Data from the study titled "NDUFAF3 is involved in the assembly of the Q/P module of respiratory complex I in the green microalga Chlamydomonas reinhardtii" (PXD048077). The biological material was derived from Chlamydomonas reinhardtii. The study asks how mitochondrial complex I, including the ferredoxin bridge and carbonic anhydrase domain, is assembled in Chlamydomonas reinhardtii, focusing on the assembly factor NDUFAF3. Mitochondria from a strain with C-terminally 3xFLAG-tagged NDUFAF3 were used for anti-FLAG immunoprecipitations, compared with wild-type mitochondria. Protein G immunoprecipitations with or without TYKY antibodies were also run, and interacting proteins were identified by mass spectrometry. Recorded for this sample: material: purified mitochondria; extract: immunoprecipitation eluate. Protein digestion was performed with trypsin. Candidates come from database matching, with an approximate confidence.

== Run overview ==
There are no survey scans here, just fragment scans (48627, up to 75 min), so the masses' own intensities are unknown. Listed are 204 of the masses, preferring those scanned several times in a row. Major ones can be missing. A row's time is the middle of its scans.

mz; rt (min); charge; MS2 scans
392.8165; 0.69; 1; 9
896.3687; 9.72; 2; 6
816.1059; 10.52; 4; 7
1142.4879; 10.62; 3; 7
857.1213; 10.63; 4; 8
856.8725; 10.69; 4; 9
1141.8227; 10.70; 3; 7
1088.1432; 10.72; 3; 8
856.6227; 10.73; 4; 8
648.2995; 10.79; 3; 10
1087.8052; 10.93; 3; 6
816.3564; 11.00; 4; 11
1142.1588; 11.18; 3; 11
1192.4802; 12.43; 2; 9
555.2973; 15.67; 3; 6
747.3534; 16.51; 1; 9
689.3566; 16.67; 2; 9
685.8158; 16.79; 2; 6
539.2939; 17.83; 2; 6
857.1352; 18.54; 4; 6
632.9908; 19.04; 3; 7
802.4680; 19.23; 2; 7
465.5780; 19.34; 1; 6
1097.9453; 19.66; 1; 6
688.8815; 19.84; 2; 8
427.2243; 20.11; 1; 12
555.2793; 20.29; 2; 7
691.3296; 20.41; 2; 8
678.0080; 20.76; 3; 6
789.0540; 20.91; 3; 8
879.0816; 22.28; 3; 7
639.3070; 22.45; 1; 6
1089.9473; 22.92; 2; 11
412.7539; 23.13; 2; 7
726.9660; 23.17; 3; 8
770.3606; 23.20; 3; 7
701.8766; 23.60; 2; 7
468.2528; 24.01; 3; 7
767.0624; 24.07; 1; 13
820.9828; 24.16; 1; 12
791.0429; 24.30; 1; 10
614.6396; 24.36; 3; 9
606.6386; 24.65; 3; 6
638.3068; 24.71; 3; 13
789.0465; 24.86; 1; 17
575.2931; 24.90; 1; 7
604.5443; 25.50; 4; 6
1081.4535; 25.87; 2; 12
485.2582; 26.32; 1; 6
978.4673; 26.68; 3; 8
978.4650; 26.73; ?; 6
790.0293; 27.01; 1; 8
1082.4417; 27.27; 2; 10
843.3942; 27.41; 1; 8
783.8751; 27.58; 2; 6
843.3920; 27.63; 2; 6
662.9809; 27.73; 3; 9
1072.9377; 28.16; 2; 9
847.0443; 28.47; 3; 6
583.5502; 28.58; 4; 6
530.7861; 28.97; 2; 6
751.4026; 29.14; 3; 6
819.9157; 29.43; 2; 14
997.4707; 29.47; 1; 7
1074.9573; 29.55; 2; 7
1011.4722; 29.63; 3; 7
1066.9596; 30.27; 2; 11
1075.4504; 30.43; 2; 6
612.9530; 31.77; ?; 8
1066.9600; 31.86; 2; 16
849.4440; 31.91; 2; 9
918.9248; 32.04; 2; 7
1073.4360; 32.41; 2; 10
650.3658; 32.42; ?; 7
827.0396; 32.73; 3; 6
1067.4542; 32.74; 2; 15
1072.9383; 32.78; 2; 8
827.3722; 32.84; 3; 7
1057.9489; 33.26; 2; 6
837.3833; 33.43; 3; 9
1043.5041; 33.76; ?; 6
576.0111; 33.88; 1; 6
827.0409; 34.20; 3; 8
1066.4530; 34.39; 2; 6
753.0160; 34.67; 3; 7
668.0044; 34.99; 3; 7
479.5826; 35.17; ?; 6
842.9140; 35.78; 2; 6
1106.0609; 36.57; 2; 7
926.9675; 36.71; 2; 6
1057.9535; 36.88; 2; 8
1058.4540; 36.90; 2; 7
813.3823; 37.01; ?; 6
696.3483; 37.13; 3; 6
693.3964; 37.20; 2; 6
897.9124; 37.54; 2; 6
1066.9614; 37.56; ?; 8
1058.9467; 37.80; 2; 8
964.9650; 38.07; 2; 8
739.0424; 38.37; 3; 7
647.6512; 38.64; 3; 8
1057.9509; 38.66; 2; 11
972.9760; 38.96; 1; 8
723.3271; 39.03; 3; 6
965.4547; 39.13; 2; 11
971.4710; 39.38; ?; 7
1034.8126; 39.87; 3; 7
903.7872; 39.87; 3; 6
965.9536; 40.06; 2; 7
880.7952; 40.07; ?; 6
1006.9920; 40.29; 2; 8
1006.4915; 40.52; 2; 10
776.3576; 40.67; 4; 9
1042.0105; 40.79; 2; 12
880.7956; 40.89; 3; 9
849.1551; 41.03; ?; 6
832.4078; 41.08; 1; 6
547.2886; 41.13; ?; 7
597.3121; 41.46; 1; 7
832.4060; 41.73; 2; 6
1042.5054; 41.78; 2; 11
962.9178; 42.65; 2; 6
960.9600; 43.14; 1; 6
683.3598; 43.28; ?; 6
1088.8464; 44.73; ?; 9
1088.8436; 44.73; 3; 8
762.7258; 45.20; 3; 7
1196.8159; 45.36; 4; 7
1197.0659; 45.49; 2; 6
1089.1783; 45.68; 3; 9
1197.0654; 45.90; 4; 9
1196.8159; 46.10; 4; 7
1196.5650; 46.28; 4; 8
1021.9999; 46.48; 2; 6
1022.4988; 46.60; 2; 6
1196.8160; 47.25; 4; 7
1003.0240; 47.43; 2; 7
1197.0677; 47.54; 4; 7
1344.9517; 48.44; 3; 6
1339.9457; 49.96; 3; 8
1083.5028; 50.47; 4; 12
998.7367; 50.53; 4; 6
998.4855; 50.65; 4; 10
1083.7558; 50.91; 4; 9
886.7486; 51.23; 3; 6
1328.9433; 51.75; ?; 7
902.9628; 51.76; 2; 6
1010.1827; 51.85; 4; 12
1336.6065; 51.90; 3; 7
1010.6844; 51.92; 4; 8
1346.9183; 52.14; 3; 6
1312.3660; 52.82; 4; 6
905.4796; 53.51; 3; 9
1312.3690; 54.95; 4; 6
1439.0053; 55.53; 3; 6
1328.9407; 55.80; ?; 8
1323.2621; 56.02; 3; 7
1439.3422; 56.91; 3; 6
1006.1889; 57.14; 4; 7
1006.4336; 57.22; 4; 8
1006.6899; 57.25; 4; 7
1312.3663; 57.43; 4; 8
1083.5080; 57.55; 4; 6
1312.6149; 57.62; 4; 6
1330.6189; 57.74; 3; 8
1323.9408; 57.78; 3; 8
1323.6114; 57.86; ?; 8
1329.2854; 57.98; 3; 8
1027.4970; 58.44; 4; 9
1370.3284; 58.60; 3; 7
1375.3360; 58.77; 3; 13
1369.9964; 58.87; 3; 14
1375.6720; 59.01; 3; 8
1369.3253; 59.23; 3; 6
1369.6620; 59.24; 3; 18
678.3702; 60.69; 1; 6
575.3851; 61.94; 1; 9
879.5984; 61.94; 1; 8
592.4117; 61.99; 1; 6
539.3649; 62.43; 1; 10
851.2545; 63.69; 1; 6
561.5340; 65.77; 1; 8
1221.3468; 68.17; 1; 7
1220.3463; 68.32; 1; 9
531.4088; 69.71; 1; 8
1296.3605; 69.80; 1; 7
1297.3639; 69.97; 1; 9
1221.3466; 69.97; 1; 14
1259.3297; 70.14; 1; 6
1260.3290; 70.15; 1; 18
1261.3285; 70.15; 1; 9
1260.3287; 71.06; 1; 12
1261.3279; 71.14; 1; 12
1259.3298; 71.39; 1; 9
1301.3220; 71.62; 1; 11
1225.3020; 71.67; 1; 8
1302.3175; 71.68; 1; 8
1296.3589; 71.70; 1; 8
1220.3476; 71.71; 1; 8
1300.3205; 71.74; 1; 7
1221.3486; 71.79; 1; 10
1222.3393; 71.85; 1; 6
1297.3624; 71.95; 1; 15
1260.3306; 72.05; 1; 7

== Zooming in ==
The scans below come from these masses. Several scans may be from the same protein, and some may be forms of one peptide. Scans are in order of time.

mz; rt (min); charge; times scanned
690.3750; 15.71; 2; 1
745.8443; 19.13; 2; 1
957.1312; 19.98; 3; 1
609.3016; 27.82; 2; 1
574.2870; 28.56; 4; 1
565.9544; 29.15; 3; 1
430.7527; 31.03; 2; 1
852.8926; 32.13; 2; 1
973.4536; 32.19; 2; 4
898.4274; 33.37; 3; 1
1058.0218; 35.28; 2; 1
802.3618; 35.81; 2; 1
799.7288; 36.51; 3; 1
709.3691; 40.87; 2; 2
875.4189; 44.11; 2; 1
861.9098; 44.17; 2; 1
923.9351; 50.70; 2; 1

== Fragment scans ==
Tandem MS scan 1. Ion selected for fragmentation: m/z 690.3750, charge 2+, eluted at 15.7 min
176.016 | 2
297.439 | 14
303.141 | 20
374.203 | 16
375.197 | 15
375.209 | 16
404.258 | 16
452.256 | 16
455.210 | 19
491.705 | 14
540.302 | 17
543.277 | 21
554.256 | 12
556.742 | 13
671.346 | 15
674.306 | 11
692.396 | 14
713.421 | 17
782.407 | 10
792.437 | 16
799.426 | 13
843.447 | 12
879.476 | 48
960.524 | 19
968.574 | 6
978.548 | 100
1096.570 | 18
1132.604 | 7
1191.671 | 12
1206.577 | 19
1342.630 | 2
Peaks accounted for: 404.258 y3; 671.346 b7-H2O; 792.437 y7; 879.476 y8; 960.524 y9-H2O; 978.548 y9; 1191.671 y11
Leading candidate: TSNVVSTISSEKK [probable, 90%]
From: Light-independent protochlorophyllide reductase subunit B (chlB, P36437)

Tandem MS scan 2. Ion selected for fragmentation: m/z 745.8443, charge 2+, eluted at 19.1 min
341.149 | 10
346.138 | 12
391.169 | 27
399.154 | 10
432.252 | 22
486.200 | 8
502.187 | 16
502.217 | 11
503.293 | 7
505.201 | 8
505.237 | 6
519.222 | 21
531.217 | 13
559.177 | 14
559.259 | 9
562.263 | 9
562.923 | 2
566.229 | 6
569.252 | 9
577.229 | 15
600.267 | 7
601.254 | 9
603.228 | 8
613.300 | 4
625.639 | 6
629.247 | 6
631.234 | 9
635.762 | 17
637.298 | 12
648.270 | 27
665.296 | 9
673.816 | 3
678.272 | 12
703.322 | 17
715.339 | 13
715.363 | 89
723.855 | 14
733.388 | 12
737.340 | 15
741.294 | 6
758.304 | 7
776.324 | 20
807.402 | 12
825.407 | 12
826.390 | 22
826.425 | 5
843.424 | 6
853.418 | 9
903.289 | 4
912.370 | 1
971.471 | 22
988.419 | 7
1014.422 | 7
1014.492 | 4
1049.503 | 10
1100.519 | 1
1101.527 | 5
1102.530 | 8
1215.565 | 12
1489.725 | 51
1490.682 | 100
Peaks accounted for: 341.149 internal QPD; 391.169 b4; 399.154 internal PDAD; 432.252 y4; 502.187 b5-H2O; 503.293 y5; 631.234 b6-NH3; 648.270 b6; 715.363 y7; 737.340 p-NH3(2+); 758.304 b7-H2O; 776.324 b7; 825.407 y8-H2O; 826.390 y8-NH3; 843.424 y8; 971.471 y9; 988.419 b9; 1100.519 y10; 1215.565 y11; 1490.682 p
Leading candidate: FGADEQQPDADLGK [secure, 99%]
From: EFHB C-terminal EF-hand domain-containing protein (CHLRE_18g749947v5, A0A2K3CNK8)

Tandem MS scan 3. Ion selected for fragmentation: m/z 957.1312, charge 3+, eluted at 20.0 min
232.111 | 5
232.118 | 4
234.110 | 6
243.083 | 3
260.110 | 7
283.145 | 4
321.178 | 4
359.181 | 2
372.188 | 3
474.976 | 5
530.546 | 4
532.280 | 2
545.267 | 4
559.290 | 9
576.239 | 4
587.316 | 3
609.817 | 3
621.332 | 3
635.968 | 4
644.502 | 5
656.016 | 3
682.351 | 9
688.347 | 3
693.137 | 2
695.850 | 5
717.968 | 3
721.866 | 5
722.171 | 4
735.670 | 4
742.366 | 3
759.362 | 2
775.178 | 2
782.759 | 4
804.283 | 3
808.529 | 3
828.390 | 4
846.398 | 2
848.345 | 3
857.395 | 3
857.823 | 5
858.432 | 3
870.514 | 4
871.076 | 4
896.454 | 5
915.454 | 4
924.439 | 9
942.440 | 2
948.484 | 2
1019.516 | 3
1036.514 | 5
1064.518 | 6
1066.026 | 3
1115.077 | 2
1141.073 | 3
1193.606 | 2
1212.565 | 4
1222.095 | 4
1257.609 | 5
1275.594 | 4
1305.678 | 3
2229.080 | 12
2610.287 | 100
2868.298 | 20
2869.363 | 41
Peaks accounted for: 232.111 a2; 260.110 b2; 321.178 y3; 372.188 internal AGKD; 621.332 y6; 742.366 b8; 948.484 y10; 1019.516 y11; 1064.518 y25(2+); 1212.565 b14; 2229.080 y26; 2610.287 y31
Leading candidate: VC(+57.02)PAGGVTGAAVDGPGGGTATPAANAAGKDSKS [probable, 90%]
From: 1-alkyl-2-acetylglycerophosphocholine esterase (CHLRE_12g505400v5, A0A2K3D2Z9)

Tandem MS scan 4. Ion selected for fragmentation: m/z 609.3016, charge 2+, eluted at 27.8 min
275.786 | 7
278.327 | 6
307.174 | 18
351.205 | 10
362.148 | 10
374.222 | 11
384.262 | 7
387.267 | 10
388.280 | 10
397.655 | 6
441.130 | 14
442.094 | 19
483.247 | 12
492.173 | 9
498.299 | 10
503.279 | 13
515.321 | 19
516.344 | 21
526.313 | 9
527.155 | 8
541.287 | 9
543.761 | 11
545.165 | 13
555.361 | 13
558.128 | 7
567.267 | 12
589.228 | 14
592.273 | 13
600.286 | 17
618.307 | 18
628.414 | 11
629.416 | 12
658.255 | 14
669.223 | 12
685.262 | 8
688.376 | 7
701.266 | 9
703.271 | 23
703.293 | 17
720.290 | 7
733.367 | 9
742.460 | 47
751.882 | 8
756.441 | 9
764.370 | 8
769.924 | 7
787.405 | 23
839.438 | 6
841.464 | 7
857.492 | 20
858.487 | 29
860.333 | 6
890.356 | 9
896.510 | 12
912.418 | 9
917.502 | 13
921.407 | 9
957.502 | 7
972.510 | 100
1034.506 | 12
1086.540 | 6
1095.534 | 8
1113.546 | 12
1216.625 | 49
Peaks accounted for: 387.267 y3; 498.299 y4-NH3; 515.321 y4; 543.761 y9-NH3(2+); 600.286 p-H2O(2+); 628.414 y5; 685.262 b6-H2O; 703.271 b6; 742.460 y6; 857.492 y7; 972.510 y8; 1086.540 y9-NH3
Leading candidate: NMDDNIQVLR [secure, 99%]
From: VASt domain-containing protein (CHLRE_07g326500v5, A0A2K3DJI7)

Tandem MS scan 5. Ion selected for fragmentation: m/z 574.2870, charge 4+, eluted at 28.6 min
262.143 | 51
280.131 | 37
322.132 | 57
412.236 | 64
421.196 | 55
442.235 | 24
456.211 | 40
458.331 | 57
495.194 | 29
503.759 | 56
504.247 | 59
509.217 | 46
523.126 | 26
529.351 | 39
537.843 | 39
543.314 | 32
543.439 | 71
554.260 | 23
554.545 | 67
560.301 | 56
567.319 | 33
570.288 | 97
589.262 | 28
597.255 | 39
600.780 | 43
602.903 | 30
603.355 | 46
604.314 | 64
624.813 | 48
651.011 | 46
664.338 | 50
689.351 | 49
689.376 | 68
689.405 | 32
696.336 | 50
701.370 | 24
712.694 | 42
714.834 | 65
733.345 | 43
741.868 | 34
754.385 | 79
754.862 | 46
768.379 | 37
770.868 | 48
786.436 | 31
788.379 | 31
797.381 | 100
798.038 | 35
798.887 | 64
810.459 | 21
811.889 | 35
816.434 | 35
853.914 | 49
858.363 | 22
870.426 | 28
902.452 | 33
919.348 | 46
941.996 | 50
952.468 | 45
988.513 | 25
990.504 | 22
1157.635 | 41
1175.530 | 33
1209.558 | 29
Peaks accounted for: 503.759 y8(2+); 560.301 y9(2+); 570.288 b6-H2O; 624.813 y10(2+); 689.351 y11(2+); 701.370 b7; 712.694 y18(3+); 788.379 y13-H2O(2+); 797.381 y13(2+); 853.914 y14(2+); 952.468 y16-H2O(2+); 988.513 y8-H2O; 1175.530 b11
Leading candidate: SATLTNLSEEELLNQEHHTK [probable, 90%]
From: Light-independent protochlorophyllide reductase subunit B (chlB, P36437)

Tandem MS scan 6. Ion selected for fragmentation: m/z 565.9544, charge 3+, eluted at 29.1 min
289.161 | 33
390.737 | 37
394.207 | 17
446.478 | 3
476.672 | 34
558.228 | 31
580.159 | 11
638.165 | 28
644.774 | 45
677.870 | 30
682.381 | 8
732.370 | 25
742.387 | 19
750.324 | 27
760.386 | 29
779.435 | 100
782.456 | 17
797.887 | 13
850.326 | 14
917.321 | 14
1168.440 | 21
Peaks accounted for: nothing assigned
Leading candidate: no confident match

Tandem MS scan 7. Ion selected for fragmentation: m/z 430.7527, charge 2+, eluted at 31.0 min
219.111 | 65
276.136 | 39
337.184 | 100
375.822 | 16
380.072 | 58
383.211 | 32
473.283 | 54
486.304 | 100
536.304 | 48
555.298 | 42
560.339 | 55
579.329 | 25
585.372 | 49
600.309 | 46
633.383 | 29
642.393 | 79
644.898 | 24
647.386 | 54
Peaks accounted for: 219.111 b2; 276.136 b3; 486.304 y4; 555.298 b6-H2O; 585.372 y5; 642.393 y6
Leading candidate: AFGVPTIR [probable, 90%]
From: EFHB C-terminal EF-hand domain-containing protein (CHLRE_18g749947v5, A0A2K3CNK8)

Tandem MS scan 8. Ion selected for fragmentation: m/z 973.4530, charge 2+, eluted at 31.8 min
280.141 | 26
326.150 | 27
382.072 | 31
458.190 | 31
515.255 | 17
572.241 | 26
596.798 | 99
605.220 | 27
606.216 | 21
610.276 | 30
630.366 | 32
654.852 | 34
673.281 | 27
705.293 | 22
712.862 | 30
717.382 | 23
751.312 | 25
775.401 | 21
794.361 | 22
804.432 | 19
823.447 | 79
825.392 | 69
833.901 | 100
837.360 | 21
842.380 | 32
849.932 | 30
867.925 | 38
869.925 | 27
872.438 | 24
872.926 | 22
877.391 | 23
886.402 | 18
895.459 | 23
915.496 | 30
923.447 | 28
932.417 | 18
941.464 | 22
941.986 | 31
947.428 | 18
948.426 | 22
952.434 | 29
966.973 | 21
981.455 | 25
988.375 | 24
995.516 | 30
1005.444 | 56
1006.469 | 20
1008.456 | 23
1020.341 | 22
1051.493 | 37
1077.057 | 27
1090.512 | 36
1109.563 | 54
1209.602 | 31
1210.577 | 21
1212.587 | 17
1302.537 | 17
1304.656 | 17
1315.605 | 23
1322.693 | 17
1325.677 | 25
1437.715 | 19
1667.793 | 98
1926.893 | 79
Peaks accounted for: 842.380 b9; 872.438 y18(2+); 877.391 y8; 923.447 b10-H2O; 941.464 b10; 948.426 y9; 1005.444 y10; 1051.493 b12-H2O
Leading candidate: SDPDVGTGLVGAPAC(+57.02)GDVMK [favoured, 80%]; or another sequence or form [outside chance, 20%]
From: Iron-sulfur cluster assembly protein (CHLRE_13g568850v5, Q944M9), if the peptide is right

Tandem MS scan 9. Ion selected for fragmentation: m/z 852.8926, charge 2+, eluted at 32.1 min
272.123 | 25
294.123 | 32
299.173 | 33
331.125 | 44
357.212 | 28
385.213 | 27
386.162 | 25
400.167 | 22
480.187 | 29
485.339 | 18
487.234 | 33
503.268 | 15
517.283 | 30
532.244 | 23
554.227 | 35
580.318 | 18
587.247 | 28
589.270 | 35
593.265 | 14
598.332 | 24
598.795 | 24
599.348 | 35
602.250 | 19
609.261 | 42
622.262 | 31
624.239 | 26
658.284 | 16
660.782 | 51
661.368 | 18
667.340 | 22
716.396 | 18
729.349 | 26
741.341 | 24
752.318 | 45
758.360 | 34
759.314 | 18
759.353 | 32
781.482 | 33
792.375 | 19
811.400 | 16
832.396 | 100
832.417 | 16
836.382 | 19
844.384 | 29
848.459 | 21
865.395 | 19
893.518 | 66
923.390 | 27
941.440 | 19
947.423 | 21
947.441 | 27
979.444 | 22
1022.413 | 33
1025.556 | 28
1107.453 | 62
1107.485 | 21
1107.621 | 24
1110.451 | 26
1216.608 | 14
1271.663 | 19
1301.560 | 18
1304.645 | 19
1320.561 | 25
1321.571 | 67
Peaks accounted for: 272.123 b3; 299.173 internal AIN; 357.212 a4; 385.213 b4; 487.234 internal INVC(+57.02); 554.227 y9(2+); 580.318 b6-H2O; 622.262 y5; 658.284 internal PLTEGC(+57.02); 660.782 y11(2+); 758.360 b7; 832.396 y7; 844.384 p-NH3(2+); 947.423 y8; 1107.453 y9; 1320.561 y11
Leading candidate: AEAINVC(+57.02)DPLTEGC(+57.02)R [probable, 90%]
From: Aldehyde dehydrogenase domain-containing protein (CHLRE_13g605650v5, A8JAX9)

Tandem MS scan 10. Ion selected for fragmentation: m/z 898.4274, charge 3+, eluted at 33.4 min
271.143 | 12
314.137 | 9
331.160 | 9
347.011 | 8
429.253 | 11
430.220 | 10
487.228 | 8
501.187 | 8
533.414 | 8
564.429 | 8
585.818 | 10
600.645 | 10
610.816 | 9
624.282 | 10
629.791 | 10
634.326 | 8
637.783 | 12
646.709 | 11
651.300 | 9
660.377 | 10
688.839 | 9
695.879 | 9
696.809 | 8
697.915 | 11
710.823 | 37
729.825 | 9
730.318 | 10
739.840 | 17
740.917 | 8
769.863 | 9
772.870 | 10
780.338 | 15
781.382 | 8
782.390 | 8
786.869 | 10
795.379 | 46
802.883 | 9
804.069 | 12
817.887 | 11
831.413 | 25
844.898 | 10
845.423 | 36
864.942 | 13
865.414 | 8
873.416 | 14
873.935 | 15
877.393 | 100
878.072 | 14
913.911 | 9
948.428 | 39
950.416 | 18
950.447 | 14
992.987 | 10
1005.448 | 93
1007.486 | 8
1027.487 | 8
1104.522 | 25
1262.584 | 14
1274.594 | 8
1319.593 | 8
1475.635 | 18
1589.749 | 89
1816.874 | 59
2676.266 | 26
Peaks accounted for: 271.143 b3; 331.160 internal DKS; 487.228 b5-H2O; 729.825 b15-H2O(2+); 730.318 b15-NH3(2+); 780.338 y7; 786.869 b16-NH3(2+); 795.379 b16(2+); 844.898 b17(2+); 873.416 b18(2+); 877.393 y8; 948.428 y9; 950.416 b9; 992.987 b21(2+); 1005.448 y10; 1104.522 y11; 1589.749 b16; 1816.874 b19
Leading candidate: NVGSFDKSDPDVGTGLVGAPAC(+57.02)GDVMK [probable, 90%]
From: Iron-sulfur cluster assembly protein (CHLRE_13g568850v5, Q944M9)

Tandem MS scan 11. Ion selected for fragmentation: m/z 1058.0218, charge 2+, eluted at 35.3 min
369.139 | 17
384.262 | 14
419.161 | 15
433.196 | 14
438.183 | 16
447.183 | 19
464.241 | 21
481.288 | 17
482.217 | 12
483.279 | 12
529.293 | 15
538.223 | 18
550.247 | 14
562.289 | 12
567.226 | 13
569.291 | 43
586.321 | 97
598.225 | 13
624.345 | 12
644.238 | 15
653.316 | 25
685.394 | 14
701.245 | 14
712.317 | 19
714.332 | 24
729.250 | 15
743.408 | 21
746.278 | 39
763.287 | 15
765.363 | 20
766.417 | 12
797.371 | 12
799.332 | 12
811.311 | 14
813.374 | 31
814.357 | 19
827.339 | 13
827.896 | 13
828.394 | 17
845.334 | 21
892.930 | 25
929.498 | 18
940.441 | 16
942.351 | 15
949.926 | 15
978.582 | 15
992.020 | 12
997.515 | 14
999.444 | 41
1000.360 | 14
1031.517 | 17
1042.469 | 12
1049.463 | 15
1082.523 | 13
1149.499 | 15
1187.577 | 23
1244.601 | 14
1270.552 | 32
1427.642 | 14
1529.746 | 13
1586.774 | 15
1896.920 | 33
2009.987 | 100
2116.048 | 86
Peaks accounted for: nothing assigned
Leading candidate: no confident match

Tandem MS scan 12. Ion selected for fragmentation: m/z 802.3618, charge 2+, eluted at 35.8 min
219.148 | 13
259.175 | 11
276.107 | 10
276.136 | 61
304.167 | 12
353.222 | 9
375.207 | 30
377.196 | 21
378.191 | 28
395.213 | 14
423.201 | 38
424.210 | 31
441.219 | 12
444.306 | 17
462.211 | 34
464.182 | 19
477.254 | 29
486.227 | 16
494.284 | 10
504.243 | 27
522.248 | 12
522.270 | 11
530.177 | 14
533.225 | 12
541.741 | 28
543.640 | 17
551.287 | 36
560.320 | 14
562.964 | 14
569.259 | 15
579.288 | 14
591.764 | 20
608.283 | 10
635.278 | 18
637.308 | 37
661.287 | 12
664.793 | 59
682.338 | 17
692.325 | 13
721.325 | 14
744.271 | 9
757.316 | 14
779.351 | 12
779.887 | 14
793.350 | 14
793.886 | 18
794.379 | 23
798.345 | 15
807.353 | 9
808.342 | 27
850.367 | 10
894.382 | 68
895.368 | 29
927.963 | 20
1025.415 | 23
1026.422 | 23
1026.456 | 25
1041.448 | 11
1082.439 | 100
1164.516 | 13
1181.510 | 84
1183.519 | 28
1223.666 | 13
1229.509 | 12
Peaks accounted for: 276.136 b3; 304.167 y2; 423.201 b4; 486.227 y4-H2O; 504.243 y4; 522.270 b5; 579.288 b6; 664.793 y12(2+); 692.325 b7-H2O; 779.351 b8-H2O; 793.350 p-H2O(2+); 807.353 y7; 894.382 y8; 1025.415 y9; 1026.422 y9+i; 1082.439 y10; 1181.510 y11; 1229.509 b12
Leading candidate: GFAFVGMSSTDEAER [secure, 99%]
From: RRM domain-containing protein (CHLRE_13g602850v5, A0A2K3D171)

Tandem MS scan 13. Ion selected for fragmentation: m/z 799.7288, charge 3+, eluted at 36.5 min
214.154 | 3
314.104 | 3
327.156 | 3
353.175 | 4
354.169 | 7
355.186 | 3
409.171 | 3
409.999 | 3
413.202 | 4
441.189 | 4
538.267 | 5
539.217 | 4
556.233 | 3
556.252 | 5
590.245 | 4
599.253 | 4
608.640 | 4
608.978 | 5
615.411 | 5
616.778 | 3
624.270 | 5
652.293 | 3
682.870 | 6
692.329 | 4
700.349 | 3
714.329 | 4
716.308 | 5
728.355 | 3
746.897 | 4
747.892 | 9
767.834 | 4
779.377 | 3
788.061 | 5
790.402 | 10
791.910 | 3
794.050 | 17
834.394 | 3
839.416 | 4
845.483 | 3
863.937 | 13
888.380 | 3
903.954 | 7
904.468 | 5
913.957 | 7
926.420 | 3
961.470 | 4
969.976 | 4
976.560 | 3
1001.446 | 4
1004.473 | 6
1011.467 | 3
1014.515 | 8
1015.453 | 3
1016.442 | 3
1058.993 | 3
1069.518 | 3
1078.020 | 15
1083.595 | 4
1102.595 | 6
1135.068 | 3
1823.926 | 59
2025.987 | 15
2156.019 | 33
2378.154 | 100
Peaks accounted for: nothing assigned
Leading candidate: not identified

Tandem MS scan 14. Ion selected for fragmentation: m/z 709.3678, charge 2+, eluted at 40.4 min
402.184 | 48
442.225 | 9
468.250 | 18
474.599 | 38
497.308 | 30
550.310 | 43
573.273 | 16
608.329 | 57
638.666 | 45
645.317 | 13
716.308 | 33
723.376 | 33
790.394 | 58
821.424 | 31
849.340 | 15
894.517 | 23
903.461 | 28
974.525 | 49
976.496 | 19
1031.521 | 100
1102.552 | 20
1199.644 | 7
Peaks accounted for: 442.225 internal ALEQ; 608.329 y11(2+); 790.394 y6; 903.461 y7; 974.525 y8; 1031.521 y9; 1102.552 y10
Leading candidate: MALAGALEQMQVR [secure, 99%]
From: Mitochondrial import inner membrane translocase subunit (CHLRE_01g033400v5, A8HQS2)

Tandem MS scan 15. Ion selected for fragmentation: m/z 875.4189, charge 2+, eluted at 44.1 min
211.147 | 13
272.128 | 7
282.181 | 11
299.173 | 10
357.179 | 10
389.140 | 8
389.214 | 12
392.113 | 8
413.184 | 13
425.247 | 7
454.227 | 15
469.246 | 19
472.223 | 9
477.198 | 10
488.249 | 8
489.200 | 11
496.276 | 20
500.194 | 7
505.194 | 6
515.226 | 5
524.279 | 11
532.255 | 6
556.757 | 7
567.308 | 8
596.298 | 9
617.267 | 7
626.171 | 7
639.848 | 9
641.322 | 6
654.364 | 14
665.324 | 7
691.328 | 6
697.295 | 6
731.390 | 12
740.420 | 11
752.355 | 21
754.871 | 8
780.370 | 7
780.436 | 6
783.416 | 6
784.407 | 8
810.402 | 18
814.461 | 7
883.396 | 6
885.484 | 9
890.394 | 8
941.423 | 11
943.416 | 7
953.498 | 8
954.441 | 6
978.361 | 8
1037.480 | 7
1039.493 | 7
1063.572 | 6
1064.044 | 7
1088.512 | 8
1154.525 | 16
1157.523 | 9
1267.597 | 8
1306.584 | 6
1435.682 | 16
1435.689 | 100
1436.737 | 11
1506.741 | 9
Peaks accounted for: 282.181 internal PAI; 389.214 y3; 496.276 internal PAIDV; 596.298 b7; 665.324 y5; 752.355 y6; 780.370 y15-H2O(2+); 810.402 b9; 883.396 y7; 1039.493 y9; 1154.525 y10; 1267.597 y11; 1435.689 y13; 1506.741 y14
Leading candidate: N(+0.98)GAAPAIDVGMSEFDVR [favoured, 70%]; or NGAAPAIDVGMSEFDVR as its M+1 isotope [outside chance, 20%]
From: Aldehyde dehydrogenase domain-containing protein (CHLRE_13g605650v5, A8JAX9)

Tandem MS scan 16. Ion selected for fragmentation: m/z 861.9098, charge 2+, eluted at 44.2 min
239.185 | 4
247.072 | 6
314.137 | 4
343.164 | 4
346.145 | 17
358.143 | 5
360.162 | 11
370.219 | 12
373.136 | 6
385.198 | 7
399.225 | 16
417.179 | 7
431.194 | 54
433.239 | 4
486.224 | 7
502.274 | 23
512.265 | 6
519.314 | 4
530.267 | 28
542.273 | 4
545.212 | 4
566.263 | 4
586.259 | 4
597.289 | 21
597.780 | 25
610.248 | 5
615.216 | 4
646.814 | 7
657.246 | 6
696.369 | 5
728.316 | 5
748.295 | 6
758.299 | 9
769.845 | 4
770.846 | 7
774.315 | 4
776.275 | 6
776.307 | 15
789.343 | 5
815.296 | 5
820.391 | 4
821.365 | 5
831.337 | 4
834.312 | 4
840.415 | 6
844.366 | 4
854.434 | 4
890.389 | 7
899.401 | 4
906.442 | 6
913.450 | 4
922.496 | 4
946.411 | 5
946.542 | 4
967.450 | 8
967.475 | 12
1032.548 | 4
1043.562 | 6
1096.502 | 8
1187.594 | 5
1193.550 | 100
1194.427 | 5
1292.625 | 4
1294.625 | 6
Peaks accounted for: 346.145 internal MDV; 358.143 internal PEM; 431.194 b4; 519.314 y5; 530.267 b5; 597.289 y11(2+); 646.814 y12(2+); 769.845 y14(2+); 967.450 y9; 1096.502 y10; 1193.550 y11; 1292.625 y12
Leading candidate: ALMDVPEMDAMTIGTK [probable, 90%]
From: Uncharacterized protein (CHLRE_14g628350v5, A8IV05)

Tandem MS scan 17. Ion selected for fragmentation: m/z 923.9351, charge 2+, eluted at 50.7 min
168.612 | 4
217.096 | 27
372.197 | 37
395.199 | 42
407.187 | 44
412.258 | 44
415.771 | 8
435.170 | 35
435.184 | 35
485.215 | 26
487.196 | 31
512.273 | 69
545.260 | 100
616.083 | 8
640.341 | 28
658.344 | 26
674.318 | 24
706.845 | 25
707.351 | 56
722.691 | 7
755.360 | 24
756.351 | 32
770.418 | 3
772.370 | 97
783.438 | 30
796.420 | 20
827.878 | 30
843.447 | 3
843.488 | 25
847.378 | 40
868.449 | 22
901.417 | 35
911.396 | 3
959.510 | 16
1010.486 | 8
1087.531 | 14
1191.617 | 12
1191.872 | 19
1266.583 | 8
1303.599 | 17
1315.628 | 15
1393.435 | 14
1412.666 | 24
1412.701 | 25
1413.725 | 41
Peaks accounted for: 435.170 b3; 512.273 internal PLDSV; 545.260 y5; 640.341 y6-H2O; 658.344 y6; 706.845 y13(2+); 755.360 y7-H2O; 756.351 y7-NH3; 847.378 b7; 901.417 y8; 1087.531 y10; 1315.628 y12; 1412.701 y13
Leading candidate: (+42.01)-MNFPLDSVQDLPDDAK [probable, 90%]
From: Mitochondrial import inner membrane translocase subunit (CHLRE_01g033400v5, A8HQS2)

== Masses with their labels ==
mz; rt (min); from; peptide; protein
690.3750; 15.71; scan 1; TSNVVSTISSEKK; chlB
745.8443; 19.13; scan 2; FGADEQQPDADLGK; EFHB C-terminal EF-hand domain-containing protein (A0A2K3CNK8)
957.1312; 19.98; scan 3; VC(+57.02)PAGGVTGAAVDGPGGGTATPAANAAGKDSKS; 1-alkyl-2-acetylglycerophosphocholine esterase (A0A2K3D2Z9)
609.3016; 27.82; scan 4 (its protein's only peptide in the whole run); NMDDNIQVLR; VASt domain-containing protein (A0A2K3DJI7) (rests on one peptide)
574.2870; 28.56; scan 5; SATLTNLSEEELLNQEHHTK; chlB
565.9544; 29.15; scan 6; unlabelled; -
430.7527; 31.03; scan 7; AFGVPTIR; EFHB C-terminal EF-hand domain-containing protein (A0A2K3CNK8)
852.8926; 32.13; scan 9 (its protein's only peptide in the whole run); AEAINVC(+57.02)DPLTEGC(+57.02)R; Aldehyde dehydrogenase domain-containing protein (A8JAX9) (rests on one peptide)
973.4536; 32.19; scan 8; SDPDVGTGLVGAPAC(+57.02)GDVMK (uncertain); Iron-sulfur cluster assembly protein (Q944M9), if the peptide is right
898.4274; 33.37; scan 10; NVGSFDKSDPDVGTGLVGAPAC(+57.02)GDVMK; Iron-sulfur cluster assembly protein (Q944M9)
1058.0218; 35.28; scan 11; unlabelled; -
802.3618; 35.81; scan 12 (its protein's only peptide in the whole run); GFAFVGMSSTDEAER; RRM domain-containing protein (A0A2K3D171) (rests on one peptide)
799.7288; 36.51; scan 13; unlabelled; -
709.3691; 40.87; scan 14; MALAGALEQMQVR; Mitochondrial import inner membrane translocase subunit (A8HQS2)
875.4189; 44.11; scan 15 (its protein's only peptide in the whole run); N(+0.98)GAAPAIDVGMSEFDVR (uncertain); Aldehyde dehydrogenase domain-containing protein (A8JAX9) (rests on one peptide)
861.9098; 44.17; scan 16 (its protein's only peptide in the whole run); ALMDVPEMDAMTIGTK; Uncharacterized protein (A8IV05) (rests on one peptide)
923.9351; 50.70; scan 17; (+42.01)-MNFPLDSVQDLPDDAK; Mitochondrial import inner membrane translocase subunit (A8HQS2)

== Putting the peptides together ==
- Scans 1 and 5: 2 peptides of Light-independent protochlorophyllide reductase subunit B (chlB, P36437). These scans cover residues 188-207 and 622-634 of its 687 residues.
- Scans 2 and 7: 2 peptides of EFHB C-terminal EF-hand domain-containing protein (CHLRE_18g749947v5, A0A2K3CNK8). These scans cover residues 283-296 and 314-321 of its 442 residues.
- Scans 9 and 15: 2 peptides of Aldehyde dehydrogenase domain-containing protein (CHLRE_13g605650v5, A8JAX9). These scans cover residues 129-145 and 317-331 of its 504 residues.
- Scans 14 and 17: 2 peptides of Mitochondrial import inner membrane translocase subunit (CHLRE_01g033400v5, A8HQS2). These scans cover residues 1-29 of its 103 residues.